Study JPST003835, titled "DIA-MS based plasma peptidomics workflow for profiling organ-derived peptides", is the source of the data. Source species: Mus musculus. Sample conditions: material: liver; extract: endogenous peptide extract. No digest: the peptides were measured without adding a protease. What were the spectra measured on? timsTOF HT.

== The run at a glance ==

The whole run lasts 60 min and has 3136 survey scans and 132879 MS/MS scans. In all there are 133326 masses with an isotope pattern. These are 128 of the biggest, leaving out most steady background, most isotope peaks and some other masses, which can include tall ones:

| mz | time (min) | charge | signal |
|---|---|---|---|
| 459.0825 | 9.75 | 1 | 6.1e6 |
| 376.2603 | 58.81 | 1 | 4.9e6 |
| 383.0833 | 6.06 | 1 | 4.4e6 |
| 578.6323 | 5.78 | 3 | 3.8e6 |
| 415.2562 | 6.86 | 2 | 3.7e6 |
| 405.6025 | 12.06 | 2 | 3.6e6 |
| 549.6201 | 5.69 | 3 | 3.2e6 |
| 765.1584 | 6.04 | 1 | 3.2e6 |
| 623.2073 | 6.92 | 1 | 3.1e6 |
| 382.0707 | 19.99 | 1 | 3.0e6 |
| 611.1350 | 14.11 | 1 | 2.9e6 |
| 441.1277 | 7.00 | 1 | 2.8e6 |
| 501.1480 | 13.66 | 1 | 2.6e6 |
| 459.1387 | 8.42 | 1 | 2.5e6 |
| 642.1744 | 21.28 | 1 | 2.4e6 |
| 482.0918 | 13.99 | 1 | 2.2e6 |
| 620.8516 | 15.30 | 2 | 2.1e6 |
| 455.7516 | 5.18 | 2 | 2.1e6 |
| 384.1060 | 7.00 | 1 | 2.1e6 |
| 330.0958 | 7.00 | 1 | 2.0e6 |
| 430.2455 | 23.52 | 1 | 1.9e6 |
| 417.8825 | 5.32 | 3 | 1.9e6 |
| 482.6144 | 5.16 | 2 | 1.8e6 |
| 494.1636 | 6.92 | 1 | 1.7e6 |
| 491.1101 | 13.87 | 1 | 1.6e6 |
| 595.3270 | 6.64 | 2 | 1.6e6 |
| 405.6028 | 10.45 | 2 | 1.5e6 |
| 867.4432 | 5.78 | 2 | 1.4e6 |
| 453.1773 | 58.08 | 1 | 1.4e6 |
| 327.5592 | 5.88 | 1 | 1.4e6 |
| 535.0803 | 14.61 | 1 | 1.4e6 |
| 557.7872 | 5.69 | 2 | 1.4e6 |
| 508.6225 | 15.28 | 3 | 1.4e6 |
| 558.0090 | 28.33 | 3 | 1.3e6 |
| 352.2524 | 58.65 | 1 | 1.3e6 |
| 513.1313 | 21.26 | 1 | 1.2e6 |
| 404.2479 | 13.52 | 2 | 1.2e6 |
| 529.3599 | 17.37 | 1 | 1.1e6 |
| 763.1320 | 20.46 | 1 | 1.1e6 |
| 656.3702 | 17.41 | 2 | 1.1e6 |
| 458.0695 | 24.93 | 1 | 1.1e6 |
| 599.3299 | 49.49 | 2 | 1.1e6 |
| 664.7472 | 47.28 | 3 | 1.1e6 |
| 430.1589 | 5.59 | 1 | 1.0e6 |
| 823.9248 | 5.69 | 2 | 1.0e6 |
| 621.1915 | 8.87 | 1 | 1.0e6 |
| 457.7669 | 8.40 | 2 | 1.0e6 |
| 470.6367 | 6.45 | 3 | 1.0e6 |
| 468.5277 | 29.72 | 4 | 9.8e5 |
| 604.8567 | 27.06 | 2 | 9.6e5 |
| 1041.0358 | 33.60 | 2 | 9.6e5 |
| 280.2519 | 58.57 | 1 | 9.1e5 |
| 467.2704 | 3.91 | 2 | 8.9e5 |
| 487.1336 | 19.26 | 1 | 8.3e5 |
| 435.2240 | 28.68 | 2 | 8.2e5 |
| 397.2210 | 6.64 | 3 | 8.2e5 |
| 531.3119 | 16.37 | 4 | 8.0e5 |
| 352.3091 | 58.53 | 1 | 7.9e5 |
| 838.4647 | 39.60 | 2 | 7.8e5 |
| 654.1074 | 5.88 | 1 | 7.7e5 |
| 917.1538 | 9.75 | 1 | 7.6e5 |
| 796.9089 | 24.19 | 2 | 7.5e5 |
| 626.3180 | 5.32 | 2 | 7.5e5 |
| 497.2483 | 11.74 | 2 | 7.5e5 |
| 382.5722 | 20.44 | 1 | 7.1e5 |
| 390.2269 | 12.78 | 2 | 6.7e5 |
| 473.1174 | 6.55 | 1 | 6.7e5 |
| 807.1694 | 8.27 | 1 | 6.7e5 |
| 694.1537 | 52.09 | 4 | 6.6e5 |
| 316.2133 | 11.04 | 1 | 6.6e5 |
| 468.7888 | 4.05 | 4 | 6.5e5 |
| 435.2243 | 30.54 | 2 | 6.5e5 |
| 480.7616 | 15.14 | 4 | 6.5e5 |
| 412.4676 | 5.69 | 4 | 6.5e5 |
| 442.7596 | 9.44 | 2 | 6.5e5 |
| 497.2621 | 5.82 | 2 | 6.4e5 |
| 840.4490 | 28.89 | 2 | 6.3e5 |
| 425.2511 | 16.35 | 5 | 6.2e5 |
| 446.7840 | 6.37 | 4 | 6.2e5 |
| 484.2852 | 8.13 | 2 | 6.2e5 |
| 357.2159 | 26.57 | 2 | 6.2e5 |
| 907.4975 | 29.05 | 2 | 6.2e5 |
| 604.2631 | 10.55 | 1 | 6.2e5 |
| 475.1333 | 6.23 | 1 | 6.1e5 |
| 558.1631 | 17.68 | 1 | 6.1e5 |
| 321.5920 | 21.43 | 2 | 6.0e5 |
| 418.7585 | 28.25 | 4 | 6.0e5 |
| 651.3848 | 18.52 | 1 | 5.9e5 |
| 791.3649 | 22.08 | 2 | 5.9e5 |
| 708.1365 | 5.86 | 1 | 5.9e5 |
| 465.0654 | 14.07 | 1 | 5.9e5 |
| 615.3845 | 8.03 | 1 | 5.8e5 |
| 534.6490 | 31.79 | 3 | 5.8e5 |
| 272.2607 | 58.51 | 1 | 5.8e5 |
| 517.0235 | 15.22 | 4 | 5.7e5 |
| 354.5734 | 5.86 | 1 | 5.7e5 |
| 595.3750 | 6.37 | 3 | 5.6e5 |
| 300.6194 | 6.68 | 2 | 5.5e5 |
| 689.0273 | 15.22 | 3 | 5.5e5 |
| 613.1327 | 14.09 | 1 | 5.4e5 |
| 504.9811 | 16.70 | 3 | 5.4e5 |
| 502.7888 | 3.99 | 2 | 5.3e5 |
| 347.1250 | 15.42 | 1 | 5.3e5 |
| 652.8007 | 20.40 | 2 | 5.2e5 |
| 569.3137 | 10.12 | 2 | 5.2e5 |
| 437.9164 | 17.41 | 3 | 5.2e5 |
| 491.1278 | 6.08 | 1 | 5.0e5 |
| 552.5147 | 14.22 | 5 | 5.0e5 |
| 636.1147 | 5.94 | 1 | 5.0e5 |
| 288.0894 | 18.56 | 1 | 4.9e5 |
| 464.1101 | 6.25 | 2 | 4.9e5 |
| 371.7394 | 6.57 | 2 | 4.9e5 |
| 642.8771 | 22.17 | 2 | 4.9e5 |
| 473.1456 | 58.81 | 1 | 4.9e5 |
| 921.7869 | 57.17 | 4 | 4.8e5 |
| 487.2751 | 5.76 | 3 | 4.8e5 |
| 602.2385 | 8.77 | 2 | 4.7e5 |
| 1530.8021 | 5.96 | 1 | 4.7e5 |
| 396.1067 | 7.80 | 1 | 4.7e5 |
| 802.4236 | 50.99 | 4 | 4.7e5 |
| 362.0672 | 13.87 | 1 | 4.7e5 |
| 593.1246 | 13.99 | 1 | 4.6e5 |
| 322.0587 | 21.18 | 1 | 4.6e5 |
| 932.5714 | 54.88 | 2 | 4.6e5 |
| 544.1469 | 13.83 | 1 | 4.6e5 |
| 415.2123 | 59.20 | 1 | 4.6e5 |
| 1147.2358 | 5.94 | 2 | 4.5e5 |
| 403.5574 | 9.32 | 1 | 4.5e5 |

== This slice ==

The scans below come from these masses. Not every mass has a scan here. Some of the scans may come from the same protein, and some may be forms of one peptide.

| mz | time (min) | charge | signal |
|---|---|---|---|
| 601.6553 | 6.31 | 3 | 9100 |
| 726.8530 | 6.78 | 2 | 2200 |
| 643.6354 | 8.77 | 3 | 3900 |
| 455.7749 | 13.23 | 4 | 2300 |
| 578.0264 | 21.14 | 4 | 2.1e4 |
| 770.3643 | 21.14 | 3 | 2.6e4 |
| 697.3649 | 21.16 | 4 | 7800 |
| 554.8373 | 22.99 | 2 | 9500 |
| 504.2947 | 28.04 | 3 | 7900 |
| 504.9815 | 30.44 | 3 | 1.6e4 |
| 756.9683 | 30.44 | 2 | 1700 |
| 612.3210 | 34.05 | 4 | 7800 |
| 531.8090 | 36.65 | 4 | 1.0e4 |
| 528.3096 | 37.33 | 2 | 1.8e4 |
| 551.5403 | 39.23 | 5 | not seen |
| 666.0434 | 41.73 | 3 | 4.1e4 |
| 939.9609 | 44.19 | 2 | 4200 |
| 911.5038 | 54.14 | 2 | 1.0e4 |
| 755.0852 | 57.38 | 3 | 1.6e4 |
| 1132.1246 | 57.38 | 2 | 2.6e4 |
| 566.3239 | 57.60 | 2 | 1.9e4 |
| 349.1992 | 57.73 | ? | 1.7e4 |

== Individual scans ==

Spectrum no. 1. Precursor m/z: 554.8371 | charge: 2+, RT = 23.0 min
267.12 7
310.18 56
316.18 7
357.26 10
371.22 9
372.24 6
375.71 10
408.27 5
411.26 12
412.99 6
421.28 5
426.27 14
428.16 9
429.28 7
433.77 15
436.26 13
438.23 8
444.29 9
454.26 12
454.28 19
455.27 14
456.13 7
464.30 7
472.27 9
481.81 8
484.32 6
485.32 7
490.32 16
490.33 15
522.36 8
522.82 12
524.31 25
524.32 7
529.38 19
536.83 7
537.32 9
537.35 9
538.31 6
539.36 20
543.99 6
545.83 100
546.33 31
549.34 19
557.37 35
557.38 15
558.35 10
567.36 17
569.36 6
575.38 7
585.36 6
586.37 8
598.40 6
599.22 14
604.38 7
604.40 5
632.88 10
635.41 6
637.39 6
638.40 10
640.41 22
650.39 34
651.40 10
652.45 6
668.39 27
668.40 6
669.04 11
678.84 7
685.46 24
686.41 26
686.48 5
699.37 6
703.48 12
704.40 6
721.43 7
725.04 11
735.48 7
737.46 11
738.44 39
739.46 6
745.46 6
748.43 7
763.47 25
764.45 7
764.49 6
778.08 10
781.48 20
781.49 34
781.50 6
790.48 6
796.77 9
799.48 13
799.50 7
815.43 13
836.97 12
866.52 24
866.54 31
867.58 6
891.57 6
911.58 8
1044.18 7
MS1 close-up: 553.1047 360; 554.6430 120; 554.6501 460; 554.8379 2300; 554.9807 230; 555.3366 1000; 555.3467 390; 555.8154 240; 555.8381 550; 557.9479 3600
Suggested sequence: EIKTITIKY
ID confidence: very high
Protein: 2-aminomuconic semialdehyde dehydrogenase (Aldh8a1, Q8BH00)
Identified fragments: 310.18 [y2] | 371.22 [b3] | 433.77 [y7^2] | 454.26 [b4-H2O] | 464.30 [b8^2] | 472.27 [b4] | 490.32 [y8^2] | 524.31 [y4] | 545.83 [parent-H2O^2] | 546.33 [parent-NH3^2] | 557.37 [a5] | 567.36 [b5-H2O] | 585.36 [b5] | 637.39 [y5] | 668.39 [b6-H2O] | 686.41 [b6] | 738.44 [y6] | 781.48 [b7-H2O] | 799.50 [b7] | 866.54 [y7]

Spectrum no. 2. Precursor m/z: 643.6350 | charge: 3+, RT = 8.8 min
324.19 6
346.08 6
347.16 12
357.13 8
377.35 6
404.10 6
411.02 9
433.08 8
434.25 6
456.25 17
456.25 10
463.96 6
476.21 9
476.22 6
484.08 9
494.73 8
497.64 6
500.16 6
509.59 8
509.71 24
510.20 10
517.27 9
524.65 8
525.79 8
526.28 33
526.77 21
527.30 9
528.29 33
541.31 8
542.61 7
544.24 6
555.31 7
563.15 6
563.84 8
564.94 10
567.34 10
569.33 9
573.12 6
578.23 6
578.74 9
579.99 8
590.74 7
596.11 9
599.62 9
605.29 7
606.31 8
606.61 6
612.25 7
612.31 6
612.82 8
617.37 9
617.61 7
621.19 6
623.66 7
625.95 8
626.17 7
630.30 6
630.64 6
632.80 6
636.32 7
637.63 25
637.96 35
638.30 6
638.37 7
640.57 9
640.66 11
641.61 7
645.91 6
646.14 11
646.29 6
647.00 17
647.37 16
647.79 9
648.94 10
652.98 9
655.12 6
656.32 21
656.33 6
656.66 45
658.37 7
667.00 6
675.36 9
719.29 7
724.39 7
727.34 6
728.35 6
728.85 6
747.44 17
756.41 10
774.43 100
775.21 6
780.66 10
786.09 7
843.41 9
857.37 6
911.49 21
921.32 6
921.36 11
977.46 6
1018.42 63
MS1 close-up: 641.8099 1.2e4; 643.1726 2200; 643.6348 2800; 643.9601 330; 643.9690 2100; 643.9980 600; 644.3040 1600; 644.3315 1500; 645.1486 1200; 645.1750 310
Suggested sequence: RTAQAFVHPSDQDEGRD
ID confidence: very high
Protein: tRNA (guanine(6)-N(2))-methyltransferase THUMP3 (Thumpd3, P97770)
Identified fragments: 347.16 [y3] | 456.25 [b8^2] | 476.21 [y4] | 509.71 [y9^2] | 528.29 [b5] | 578.23 [y10^2] | 637.63 [parent-H2O^3] | 637.96 [parent-NH3^3] | 675.36 [b6] | 719.29 [y6] | 727.34 [b13^2] | 756.41 [b7-H2O] | 774.43 [b7] | 911.49 [b8] | 921.36 [y8] | 1018.42 [y9]

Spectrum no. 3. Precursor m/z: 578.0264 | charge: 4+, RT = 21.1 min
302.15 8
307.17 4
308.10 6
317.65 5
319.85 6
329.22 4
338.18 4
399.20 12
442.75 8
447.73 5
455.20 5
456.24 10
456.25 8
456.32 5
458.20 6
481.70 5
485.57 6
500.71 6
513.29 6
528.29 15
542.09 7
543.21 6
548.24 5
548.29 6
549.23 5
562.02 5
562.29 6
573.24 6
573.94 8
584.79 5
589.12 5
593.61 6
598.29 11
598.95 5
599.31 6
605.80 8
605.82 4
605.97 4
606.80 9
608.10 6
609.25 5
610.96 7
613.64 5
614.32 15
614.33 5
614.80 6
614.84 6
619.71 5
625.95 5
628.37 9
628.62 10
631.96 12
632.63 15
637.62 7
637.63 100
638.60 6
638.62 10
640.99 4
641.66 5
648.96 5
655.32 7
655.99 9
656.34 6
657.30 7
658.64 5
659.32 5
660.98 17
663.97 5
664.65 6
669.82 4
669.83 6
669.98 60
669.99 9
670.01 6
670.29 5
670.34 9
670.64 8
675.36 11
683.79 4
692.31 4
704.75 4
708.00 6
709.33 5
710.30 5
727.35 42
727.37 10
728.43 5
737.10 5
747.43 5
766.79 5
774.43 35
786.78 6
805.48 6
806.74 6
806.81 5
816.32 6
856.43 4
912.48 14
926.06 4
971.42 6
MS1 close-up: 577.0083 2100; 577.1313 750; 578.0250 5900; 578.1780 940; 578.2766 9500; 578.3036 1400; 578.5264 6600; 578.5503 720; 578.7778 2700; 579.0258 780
Compared with scan 2, the neutral mass is about 380.19 Da heavier. The peaks in common include that scan's b5, b6, b7 and b8^2. Moved by the same mass: that scan's y3 to 727.35 (y6 here).
Suggested sequence: RTAQAFVHPSDQDEGRDPPW
ID confidence: very high
Protein: tRNA (guanine(6)-N(2))-methyltransferase THUMP3 (Thumpd3, P97770)
Identified fragments: 302.15 [y2] | 338.18 [b6^2] | 399.20 [y3] | 447.73 [b8-NH3^2] | 456.24 [b8^2] | 458.20 [int. DEGR] | 528.29 [b5] | 548.29 [b10^2] | 605.80 [b11^2] | 637.63 [b17^3] | 669.83 [b12^2] | 669.98 [b18^3] | 670.34 [y5] | 675.36 [b6] | 709.33 [y6-H2O] | 727.35 [y6] | 774.43 [b7] | 971.42 [y8]

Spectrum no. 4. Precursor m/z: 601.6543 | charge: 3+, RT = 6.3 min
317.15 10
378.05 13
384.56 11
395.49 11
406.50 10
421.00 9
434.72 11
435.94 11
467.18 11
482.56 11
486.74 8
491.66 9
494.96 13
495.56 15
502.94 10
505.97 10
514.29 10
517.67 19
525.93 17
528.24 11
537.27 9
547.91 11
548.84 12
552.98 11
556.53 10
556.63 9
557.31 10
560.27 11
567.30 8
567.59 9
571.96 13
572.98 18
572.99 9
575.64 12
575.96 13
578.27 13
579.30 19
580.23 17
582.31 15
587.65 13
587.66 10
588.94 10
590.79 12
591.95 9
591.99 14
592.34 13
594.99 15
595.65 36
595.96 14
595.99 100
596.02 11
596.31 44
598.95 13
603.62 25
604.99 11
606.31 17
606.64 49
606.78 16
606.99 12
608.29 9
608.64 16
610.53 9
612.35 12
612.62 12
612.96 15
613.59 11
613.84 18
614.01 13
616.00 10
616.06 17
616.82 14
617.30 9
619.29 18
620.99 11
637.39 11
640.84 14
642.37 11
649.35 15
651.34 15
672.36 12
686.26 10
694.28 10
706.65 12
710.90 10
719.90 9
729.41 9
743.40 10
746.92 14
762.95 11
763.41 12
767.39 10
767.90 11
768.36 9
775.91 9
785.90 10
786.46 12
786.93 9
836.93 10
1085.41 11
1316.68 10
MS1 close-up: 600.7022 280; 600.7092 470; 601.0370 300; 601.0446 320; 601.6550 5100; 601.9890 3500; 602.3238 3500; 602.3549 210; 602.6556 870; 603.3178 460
Suggested sequence: TNTKGKRRGTRYMFS
ID confidence: high
Protein: Large ribosomal subunit protein eL21 (Rpl21, O09167)
Identified fragments: 317.15 [b3] | 595.65 [parent-H2O^3] | 595.99 [parent-NH3^3] | 612.35 [b6-H2O] | 651.34 [y10^2] | 767.39 [b13-NH3^2] | 767.90 [b13-NH3^2 13C] | 775.91 [b13^2] | 785.90 [y13-NH3^2] | 786.46 [b7]

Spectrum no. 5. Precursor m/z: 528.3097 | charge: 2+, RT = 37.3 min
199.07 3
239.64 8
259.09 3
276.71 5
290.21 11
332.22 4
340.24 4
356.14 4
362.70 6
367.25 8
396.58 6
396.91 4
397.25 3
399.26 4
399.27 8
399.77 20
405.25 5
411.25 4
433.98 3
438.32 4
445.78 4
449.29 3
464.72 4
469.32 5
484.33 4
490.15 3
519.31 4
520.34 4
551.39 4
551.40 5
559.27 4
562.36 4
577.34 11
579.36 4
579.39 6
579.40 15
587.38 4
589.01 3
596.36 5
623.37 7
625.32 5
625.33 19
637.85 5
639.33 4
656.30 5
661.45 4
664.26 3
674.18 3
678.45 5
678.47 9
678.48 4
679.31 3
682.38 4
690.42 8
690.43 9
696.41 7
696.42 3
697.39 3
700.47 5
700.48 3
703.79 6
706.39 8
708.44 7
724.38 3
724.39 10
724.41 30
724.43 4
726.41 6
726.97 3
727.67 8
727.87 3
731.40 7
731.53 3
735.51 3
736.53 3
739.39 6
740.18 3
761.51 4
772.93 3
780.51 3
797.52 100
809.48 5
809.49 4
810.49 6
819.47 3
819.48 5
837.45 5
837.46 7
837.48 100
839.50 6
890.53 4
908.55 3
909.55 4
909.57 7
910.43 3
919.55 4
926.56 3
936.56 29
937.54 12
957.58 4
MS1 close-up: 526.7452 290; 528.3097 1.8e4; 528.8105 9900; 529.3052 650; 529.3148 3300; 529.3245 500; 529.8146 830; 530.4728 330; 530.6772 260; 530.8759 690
Suggested sequence: (+42.01)-SEPIRVLVT
ID confidence: very high
Protein: Malate dehydrogenase, cytoplasmic (Mdh1, P14152)
Identified fragments: 259.09 [b2] | 332.22 [y3] | 356.14 [b3] | 362.70 [b6^2] | 367.25 [int. PIR] | 399.27 [y7^2] | 519.31 [parent-H2O^2] | 587.38 [y5] | 625.33 [b5] | 696.41 [a6] | 700.47 [y6] | 706.39 [b6-H2O] | 724.39 [b6] | 780.51 [y7-NH3] | 797.52 [y7] | 809.48 [a7] | 819.48 [b7-H2O] | 837.48 [b7] | 908.55 [y8-H2O] | 909.55 [y8-NH3] | 926.56 [y8] | 936.56 [b8]

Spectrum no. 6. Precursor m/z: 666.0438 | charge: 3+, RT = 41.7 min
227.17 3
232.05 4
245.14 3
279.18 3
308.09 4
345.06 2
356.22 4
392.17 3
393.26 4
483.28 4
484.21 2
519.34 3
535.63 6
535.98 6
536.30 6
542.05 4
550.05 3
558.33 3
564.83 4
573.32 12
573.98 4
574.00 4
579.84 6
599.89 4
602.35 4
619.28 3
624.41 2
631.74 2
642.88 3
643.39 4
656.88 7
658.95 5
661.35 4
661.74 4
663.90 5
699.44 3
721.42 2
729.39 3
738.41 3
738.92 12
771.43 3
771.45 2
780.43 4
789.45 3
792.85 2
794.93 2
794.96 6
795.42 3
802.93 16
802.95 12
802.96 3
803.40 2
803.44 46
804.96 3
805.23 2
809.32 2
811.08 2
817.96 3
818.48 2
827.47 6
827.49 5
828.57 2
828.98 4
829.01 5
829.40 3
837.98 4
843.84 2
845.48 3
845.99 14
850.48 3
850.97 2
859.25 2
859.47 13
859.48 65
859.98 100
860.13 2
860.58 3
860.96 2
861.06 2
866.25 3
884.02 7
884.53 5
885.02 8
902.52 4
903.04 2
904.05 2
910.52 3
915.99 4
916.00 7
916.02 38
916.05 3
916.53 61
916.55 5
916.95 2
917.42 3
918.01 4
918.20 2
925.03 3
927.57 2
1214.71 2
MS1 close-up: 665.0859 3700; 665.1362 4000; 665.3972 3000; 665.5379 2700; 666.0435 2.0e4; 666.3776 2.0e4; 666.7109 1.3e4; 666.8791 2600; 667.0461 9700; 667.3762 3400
Suggested sequence: MLM(+15.99)PKKNRIAIYELLF
ID confidence: moderate
Also possible: M(+15.99)LMPKKNRIAIYELLF, very low
Positional isomers that this scan does not fully resolve.
Protein: Small ribosomal subunit protein eS10 (Rps10, P63325)
Identified fragments (first sequence): 245.14 [b2] | 356.22 [int. ELL] | 392.17 [b3] | 564.83 [b9^2] | 656.88 [b11^2] | 738.41 [b12^2] | 802.93 [b13^2] | 850.48 [y7-H2O] | 850.97 [b14-NH3^2] | 859.47 [b7] | 859.48 [b14^2] | 859.98 [b14^2 13C] | 916.02 [b15^2] | 916.53 [b15^2 13C]

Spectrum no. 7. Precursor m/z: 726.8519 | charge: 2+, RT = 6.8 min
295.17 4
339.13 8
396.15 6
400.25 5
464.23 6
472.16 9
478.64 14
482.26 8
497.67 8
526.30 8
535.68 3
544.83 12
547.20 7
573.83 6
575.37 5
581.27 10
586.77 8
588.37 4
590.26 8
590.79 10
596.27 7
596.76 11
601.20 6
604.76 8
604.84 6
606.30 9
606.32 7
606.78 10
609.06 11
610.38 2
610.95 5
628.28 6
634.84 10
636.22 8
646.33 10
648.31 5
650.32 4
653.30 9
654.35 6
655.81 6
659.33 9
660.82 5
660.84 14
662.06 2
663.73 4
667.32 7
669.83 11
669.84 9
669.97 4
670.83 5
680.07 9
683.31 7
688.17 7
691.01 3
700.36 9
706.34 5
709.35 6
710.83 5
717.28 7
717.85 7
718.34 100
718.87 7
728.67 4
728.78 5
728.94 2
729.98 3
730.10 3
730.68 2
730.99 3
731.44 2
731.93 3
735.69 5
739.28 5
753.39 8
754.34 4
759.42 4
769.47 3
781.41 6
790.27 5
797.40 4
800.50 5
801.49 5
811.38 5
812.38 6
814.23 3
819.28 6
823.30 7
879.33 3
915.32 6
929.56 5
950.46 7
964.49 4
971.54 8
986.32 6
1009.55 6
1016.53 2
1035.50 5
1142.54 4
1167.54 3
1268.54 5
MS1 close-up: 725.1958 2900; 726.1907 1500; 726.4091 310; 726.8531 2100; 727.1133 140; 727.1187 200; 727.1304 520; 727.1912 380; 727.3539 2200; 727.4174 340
Suggested sequence: no peptide assigned

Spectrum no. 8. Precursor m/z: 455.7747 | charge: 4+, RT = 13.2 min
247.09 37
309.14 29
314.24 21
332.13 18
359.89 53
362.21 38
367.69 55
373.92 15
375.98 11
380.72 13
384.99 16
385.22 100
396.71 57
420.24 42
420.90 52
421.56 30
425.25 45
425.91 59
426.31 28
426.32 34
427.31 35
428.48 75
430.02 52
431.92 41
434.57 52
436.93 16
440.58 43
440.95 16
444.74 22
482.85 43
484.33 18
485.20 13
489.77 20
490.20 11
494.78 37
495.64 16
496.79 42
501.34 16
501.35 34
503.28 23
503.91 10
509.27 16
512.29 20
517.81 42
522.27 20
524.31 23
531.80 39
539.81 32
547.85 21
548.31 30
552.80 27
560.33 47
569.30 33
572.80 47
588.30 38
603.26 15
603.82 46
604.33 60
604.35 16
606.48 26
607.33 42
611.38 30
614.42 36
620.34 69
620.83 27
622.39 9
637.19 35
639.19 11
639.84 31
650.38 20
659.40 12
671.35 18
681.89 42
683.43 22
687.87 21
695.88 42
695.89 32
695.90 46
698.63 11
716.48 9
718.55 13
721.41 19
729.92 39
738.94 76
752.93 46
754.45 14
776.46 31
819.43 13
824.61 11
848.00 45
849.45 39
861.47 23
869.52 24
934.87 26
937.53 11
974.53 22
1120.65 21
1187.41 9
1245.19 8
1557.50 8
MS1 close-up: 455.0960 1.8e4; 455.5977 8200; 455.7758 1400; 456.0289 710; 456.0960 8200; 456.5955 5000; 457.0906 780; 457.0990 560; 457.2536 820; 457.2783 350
Suggested sequence: RLDHNRAKSQIALKLG
ID confidence: high
Protein: Malate dehydrogenase, cytoplasmic (Mdh1, P14152)
Identified fragments: 385.22 [b3] | 396.71 [b6^2] | 440.58 [b11^3] | 501.34 [y5] | 522.27 [b4] | 539.81 [b9^2] | 603.82 [b10^2] | 614.42 [y6] | 695.89 [b12^2] | 974.53 [b8-NH3]

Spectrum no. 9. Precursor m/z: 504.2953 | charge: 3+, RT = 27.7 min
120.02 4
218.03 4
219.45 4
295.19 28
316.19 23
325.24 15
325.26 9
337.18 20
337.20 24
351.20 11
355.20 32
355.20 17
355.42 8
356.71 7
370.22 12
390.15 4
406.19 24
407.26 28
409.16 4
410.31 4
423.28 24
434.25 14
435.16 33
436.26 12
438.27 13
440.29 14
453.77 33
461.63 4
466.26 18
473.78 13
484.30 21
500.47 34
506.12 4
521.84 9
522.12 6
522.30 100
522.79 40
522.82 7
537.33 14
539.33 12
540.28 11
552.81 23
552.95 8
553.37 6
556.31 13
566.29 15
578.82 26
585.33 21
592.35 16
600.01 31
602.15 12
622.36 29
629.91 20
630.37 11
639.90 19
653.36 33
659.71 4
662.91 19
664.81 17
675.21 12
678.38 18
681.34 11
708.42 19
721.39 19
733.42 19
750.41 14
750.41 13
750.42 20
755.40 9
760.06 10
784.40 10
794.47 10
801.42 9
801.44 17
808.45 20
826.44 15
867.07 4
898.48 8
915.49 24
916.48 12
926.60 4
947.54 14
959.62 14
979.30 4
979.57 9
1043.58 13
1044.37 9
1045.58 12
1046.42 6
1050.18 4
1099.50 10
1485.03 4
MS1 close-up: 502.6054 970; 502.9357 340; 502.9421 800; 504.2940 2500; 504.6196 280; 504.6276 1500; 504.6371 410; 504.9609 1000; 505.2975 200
Suggested sequence: PAVSLPPKENALFK
ID confidence: very high
Protein: N-alpha-acetyltransferase 15, NatA auxiliary subunit (Naa15, Q80UM3)
Identified fragments: 337.18 [b4-H2O] | 355.20 [b4] | 407.26 [y3] | 473.78 [y8^2] | 522.30 [y9^2] | 540.28 [int. PKENA] | 552.81 [b11^2] | 566.29 [int. PPKEN] | 592.35 [y5] | 622.36 [y11^2] | 653.36 [int. PKENAL] | 721.39 [y6] | 1043.58 [y9]

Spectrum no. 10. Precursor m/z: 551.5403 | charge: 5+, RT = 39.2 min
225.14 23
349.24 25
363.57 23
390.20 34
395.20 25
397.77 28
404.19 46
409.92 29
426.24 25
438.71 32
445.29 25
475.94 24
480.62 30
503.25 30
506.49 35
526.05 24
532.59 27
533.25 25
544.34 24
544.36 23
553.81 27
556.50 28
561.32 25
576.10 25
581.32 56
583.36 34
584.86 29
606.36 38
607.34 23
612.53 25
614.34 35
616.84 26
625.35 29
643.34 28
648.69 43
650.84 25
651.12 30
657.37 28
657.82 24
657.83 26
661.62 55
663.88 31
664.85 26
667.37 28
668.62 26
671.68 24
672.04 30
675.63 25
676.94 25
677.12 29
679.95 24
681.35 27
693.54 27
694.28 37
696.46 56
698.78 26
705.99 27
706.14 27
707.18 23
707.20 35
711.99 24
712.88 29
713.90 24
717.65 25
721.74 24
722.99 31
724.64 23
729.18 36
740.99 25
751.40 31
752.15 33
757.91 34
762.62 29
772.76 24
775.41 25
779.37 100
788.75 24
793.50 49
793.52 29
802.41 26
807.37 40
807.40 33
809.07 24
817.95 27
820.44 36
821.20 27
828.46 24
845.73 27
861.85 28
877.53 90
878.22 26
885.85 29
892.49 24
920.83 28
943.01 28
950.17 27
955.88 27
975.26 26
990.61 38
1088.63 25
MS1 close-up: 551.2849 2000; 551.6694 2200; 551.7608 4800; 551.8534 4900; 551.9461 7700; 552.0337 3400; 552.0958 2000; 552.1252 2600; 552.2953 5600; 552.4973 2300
Suggested sequence: no peptide assigned

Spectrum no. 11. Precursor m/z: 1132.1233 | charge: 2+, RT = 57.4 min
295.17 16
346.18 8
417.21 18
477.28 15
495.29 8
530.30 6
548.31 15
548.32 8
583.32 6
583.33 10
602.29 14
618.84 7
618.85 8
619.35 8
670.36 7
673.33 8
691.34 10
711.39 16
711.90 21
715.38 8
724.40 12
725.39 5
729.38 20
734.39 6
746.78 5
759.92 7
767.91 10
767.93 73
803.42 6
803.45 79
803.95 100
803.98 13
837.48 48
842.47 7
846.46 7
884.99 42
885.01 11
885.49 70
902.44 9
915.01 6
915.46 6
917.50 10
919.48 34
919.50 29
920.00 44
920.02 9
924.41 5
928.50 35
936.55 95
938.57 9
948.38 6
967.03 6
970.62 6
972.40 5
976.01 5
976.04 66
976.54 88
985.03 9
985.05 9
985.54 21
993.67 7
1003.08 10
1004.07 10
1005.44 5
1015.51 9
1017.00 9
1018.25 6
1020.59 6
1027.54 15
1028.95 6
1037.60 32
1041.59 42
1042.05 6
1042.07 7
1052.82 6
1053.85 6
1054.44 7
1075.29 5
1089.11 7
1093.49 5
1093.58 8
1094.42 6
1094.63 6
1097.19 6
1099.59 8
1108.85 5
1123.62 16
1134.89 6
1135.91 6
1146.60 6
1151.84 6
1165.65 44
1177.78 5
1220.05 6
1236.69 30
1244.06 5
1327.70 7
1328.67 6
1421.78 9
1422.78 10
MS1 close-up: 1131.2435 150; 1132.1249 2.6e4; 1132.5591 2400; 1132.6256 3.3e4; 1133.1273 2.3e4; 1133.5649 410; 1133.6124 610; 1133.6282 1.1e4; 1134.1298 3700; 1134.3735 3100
Relative to scan 5, the neutral mass is about 1207.63 Da heavier. The peaks in common include scan 5's b6, b7 and b8. Shifted by that mass, divided by the ion's charge: that scan's y7^2 to 1003.08 (y19^2 here).
Suggested sequence: (+42.01)-SEPIRVLVTGAAGQIAYSLLY
ID confidence: very high
Protein: Malate dehydrogenase, cytoplasmic (Mdh1, P14152)
Identified fragments: 295.17 [y2] | 477.28 [y4-H2O] | 583.33 [b11^2] | 618.85 [b12^2] | 619.35 [b12^2 13C] | 711.39 [b14^2] | 711.90 [b14^2 13C] | 724.40 [b6] | 729.38 [y6] | 767.93 [b15^2] | 803.45 [b16^2] | 803.95 [b16^2 13C] | 837.48 [b7] | 842.47 [y7] | 884.99 [b17^2] | 885.49 [b17^2 13C] | 919.50 [b18-H2O^2] | 920.00 [b18-NH3^2] | 928.50 [b18^2] | 936.55 [b8] | 976.04 [b19-H2O^2] | 976.54 [b19-NH3^2] | 985.03 [b19^2] | 985.54 [b19^2 13C] | 1003.08 [y19^2] | 1027.54 [y9] | 1037.60 [b9] | 1041.59 [b20^2] | 1094.63 [b10] | 1123.62 [parent-NH3^2] | 1165.65 [b11] | 1236.69 [b12] | 1327.70 [y13] | 1421.78 [b14] | 1422.78 [b14 13C]

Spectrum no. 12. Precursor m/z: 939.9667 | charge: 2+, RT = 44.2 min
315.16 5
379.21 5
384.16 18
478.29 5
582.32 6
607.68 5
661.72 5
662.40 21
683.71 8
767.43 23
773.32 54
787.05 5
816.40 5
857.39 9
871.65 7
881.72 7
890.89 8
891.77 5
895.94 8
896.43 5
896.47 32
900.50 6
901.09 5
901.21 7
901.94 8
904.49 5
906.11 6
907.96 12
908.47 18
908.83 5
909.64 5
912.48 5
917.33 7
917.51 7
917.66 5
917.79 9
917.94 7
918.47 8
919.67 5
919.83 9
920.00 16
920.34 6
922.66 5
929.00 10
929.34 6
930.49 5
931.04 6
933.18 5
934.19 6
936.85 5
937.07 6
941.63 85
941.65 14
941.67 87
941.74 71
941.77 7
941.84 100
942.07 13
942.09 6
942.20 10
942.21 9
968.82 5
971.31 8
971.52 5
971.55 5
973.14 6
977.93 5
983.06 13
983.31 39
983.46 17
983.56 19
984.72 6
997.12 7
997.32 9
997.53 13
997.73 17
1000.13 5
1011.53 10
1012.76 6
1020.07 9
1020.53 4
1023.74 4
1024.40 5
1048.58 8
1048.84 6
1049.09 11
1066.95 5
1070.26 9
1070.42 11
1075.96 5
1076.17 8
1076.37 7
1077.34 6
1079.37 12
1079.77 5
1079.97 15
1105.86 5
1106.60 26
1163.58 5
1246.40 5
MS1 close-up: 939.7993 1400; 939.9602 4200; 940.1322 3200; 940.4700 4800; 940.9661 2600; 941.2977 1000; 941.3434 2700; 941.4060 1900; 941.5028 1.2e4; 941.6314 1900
Suggested sequence: GKEPELLEPIPYEFM(+15.99)A
ID confidence: high
Protein: Large ribosomal subunit protein eL21 (Rpl21, O09167)
Identified fragments: 315.16 [b3] | 384.16 [y3] | 767.43 [b7] | 773.32 [y6] | 896.47 [b8] | 907.96 [parent-CH4SO^2] | 908.47 [parent-CH4SO^2 13C] | 983.46 [y8] | 1106.60 [b10]

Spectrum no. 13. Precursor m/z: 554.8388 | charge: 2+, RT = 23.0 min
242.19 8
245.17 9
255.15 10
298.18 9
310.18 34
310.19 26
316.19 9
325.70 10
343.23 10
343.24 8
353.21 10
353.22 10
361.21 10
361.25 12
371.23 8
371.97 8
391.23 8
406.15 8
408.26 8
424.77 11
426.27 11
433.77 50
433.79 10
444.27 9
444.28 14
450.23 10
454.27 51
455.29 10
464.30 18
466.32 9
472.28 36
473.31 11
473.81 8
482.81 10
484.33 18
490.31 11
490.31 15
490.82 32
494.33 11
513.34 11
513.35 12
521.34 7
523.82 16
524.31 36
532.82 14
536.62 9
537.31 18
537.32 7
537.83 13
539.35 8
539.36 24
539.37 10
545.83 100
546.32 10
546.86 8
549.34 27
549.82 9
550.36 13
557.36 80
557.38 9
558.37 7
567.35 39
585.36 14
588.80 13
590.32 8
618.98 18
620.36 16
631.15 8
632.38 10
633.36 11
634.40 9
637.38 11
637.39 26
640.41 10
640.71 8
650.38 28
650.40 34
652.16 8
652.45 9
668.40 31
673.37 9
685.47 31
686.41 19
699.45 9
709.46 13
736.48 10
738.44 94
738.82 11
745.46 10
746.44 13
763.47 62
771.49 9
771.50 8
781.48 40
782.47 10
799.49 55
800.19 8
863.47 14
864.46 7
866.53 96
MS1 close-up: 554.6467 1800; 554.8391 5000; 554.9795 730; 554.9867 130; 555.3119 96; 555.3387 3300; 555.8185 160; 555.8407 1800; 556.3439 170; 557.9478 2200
Same precursor as scan 1 and at about the same time. Recurring here: scan 1's b8^2, y2, y4, y5, y6, y7, y7^2 and y8^2.
Suggested sequence: EIKTITIKY
ID confidence: very high
Protein: 2-aminomuconic semialdehyde dehydrogenase (Aldh8a1, Q8BH00)
Identified fragments: 298.18 [int. TIT-H2O] | 310.18 [y2] | 310.19 [y5-H2O^2] | 316.19 [int. TIT] | 343.24 [a3] | 353.22 [b3-H2O] | 361.21 [y6-NH3^2] | 371.23 [b3] | 424.77 [y7-H2O^2] | 433.77 [y7^2] | 444.28 [a4] | 454.27 [b4-H2O] | 455.29 [b8-H2O^2] | 464.30 [b8^2] | 472.28 [b4] | 490.31 [y8^2] | 524.31 [y4] | 545.83 [parent-H2O^2] | 546.32 [parent-NH3^2] | 557.36 [a5] | 567.35 [b5-H2O] | 585.36 [b5] | 620.36 [y5-NH3] | 637.39 [y5] | 668.40 [b6-H2O] | 686.41 [b6] | 738.44 [y6] | 771.50 [a7] | 781.48 [b7-H2O] | 782.47 [b7-NH3] | 799.49 [b7] | 866.53 [y7]

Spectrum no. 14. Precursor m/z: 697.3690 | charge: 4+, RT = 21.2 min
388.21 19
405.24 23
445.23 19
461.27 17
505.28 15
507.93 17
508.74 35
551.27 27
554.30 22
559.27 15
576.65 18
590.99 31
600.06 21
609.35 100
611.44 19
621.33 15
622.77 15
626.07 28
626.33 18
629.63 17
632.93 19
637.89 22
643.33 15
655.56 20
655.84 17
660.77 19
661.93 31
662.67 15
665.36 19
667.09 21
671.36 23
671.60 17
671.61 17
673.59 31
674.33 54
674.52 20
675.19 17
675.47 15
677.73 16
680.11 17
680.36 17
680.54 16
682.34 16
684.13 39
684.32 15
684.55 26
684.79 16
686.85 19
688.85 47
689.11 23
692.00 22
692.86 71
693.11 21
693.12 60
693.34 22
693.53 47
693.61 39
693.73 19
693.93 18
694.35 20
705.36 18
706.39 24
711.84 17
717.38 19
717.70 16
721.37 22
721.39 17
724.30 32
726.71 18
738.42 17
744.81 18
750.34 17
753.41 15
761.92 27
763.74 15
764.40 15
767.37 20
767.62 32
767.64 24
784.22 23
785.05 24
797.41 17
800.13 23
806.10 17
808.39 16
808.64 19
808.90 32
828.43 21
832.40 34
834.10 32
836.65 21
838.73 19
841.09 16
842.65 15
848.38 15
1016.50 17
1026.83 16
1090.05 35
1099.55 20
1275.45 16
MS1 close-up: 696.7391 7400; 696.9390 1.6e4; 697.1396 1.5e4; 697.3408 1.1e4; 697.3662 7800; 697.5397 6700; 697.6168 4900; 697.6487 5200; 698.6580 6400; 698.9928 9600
Suggested sequence: ATNPKNFNETFLKRNSDSLPHRLS
ID confidence: high
Protein: N-alpha-acetyltransferase 15, NatA auxiliary subunit (Naa15, Q80UM3)
Identified fragments: 405.24 [y7^2] | 508.74 [b9^2] | 559.27 [b10^2] | 590.99 [y15^3] | 609.35 [y5] | 626.33 [b6] | 680.36 [b12-H2O^2] | 692.86 [parent-H2O^4] | 693.11 [parent-NH3^4] | 693.12 [parent-H2O^4 13C] | 726.71 [b19^3] | 753.41 [y13-NH3^2] | 761.92 [y13^2] | 834.10 [y21^3] | 1016.50 [b9]

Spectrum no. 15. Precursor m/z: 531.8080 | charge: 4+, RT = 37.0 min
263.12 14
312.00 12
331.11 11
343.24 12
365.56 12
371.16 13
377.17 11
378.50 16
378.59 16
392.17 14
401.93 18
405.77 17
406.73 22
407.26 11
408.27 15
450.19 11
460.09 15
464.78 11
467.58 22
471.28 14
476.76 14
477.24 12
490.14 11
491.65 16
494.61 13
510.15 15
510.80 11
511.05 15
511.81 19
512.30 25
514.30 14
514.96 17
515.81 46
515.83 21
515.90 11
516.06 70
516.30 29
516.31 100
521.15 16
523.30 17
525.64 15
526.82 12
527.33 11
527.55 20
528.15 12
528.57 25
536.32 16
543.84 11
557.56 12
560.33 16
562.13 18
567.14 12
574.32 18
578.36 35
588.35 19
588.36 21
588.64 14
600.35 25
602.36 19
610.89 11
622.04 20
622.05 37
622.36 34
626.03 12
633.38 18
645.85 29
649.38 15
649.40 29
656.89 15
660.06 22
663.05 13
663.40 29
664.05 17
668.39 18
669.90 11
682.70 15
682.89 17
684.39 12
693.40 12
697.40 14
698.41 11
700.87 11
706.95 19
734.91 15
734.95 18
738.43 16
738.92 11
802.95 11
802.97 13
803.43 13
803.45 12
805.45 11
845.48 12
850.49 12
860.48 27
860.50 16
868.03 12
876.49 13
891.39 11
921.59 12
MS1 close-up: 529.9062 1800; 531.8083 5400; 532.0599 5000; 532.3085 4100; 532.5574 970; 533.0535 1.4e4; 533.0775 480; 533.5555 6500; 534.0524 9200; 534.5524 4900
Suggested sequence: MLM(+15.99)PKKNRIAIYELLFK
ID confidence: low
Also possible: M(+15.99)LMPKKNRIAIYELLFK, low
Positional isomers that this scan does not fully resolve.
Protein: Small ribosomal subunit protein eS10 (Rps10, P63325)
Identified fragments (first sequence): 392.17 [b3] | 406.73 [y6^2] | 407.26 [y3] | 515.81 [parent-CH4SO^4] | 516.06 [parent-CH4SO^4 13C] | 516.31 [parent-CH4SO^4 13C2] | 527.55 [parent-NH3^4] | 578.36 [y14^3] | 600.35 [b10^2] | 633.38 [y10^2] | 649.40 [y5] | 656.89 [b11^2] | 738.43 [b12^2] | 802.95 [b13^2] | 803.45 [b13^2 13C] | 850.49 [b14-H2O^2]

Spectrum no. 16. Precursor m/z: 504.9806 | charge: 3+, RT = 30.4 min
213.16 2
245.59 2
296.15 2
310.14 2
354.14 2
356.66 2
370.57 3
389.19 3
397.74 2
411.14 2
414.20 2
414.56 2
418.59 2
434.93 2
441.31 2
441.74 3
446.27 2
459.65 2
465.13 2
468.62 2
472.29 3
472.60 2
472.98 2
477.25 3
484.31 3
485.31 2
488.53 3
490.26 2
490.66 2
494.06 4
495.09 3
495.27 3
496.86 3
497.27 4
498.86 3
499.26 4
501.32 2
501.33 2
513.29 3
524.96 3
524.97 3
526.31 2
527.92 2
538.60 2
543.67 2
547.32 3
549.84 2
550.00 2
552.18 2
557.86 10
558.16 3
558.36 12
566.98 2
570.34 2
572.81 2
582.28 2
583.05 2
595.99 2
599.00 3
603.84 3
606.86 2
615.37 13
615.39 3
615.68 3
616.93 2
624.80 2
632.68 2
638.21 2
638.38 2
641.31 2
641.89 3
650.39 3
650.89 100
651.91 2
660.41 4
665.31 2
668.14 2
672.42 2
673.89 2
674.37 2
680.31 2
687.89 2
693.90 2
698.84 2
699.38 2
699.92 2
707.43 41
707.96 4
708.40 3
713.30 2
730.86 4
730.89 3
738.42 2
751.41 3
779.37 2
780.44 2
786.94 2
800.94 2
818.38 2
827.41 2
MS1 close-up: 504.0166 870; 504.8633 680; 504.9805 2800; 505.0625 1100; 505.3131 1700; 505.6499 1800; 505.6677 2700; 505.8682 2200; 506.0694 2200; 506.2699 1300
Suggested sequence: VLADLGRKITSALR
ID confidence: very high
Protein: Signal recognition particle subunit SRP54 (Srp54, P14576)
Identified fragments: 213.16 [b2] | 446.27 [y4] | 501.32 [y9^2] | 547.32 [y5] | 557.86 [y10^2] | 558.36 [y10^2 13C] | 606.86 [y11-NH3^2] | 615.37 [y11^2] | 641.89 [y12-H2O^2] | 650.89 [y12^2] | 660.41 [y6] | 707.43 [y13^2] | 708.40 [b7-NH3]

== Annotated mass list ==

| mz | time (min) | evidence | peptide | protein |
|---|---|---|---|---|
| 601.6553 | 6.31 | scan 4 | TNTKGKRRGTRYMFS | Rpl21 |
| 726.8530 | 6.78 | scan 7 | unknown | - |
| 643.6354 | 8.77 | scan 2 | RTAQAFVHPSDQDEGRD | Thumpd3 |
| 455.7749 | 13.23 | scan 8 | RLDHNRAKSQIALKLG | Mdh1 |
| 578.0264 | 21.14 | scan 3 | RTAQAFVHPSDQDEGRDPPW | Thumpd3 |
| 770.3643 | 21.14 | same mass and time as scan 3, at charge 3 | RTAQAFVHPSDQDEGRDPPW | Thumpd3 |
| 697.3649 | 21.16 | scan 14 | ATNPKNFNETFLKRNSDSLPHRLS | Naa15 |
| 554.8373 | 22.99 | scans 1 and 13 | EIKTITIKY | Aldh8a1 |
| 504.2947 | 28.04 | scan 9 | PAVSLPPKENALFK | Naa15 |
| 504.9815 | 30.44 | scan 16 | VLADLGRKITSALR | Srp54 |
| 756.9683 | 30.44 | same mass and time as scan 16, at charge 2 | VLADLGRKITSALR | Srp54 |
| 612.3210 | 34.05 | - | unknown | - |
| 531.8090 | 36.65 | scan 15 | MLM(+15.99)PKKNRIAIYELLFK (site uncertain) | Rps10 |
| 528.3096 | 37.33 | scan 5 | (+42.01)-SEPIRVLVT | Mdh1 |
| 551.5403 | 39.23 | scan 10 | unknown | - |
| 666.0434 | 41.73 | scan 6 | MLM(+15.99)PKKNRIAIYELLF (site uncertain) | Rps10 |
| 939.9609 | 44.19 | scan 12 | GKEPELLEPIPYEFM(+15.99)A | Rpl21 |
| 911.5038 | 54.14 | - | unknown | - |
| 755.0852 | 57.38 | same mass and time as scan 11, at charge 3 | (+42.01)-SEPIRVLVTGAAGQIAYSLLY | Mdh1 |
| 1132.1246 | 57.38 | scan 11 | (+42.01)-SEPIRVLVTGAAGQIAYSLLY | Mdh1 |
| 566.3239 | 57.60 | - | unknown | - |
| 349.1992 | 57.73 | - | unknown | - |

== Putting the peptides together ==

- Scans 2 and 3: 2 peptides of tRNA (guanine(6)-N(2))-methyltransferase THUMP3 (Thumpd3, P97770). These scans cover residues 486-505 of its 505 residues.
- Scans 4 and 12: 2 peptides of Large ribosomal subunit protein eL21 (Rpl21, O09167). These scans cover residues 2-16 and 145-160 of its 160 residues.
- Scans 5, 8 and 11: 3 peptides of Malate dehydrogenase, cytoplasmic (Mdh1, P14152). These scans cover residues 2-22 and 157-172 of its 334 residues.
- Scans 6 and 15: 2 peptides of Small ribosomal subunit protein eS10 (Rps10, P63325). These scans cover residues 1-17 of its 165 residues.
- Scans 9 and 14: 2 peptides of N-alpha-acetyltransferase 15, NatA auxiliary subunit (Naa15, Q80UM3). These scans cover residues 2-15 and 743-766 of its 865 residues.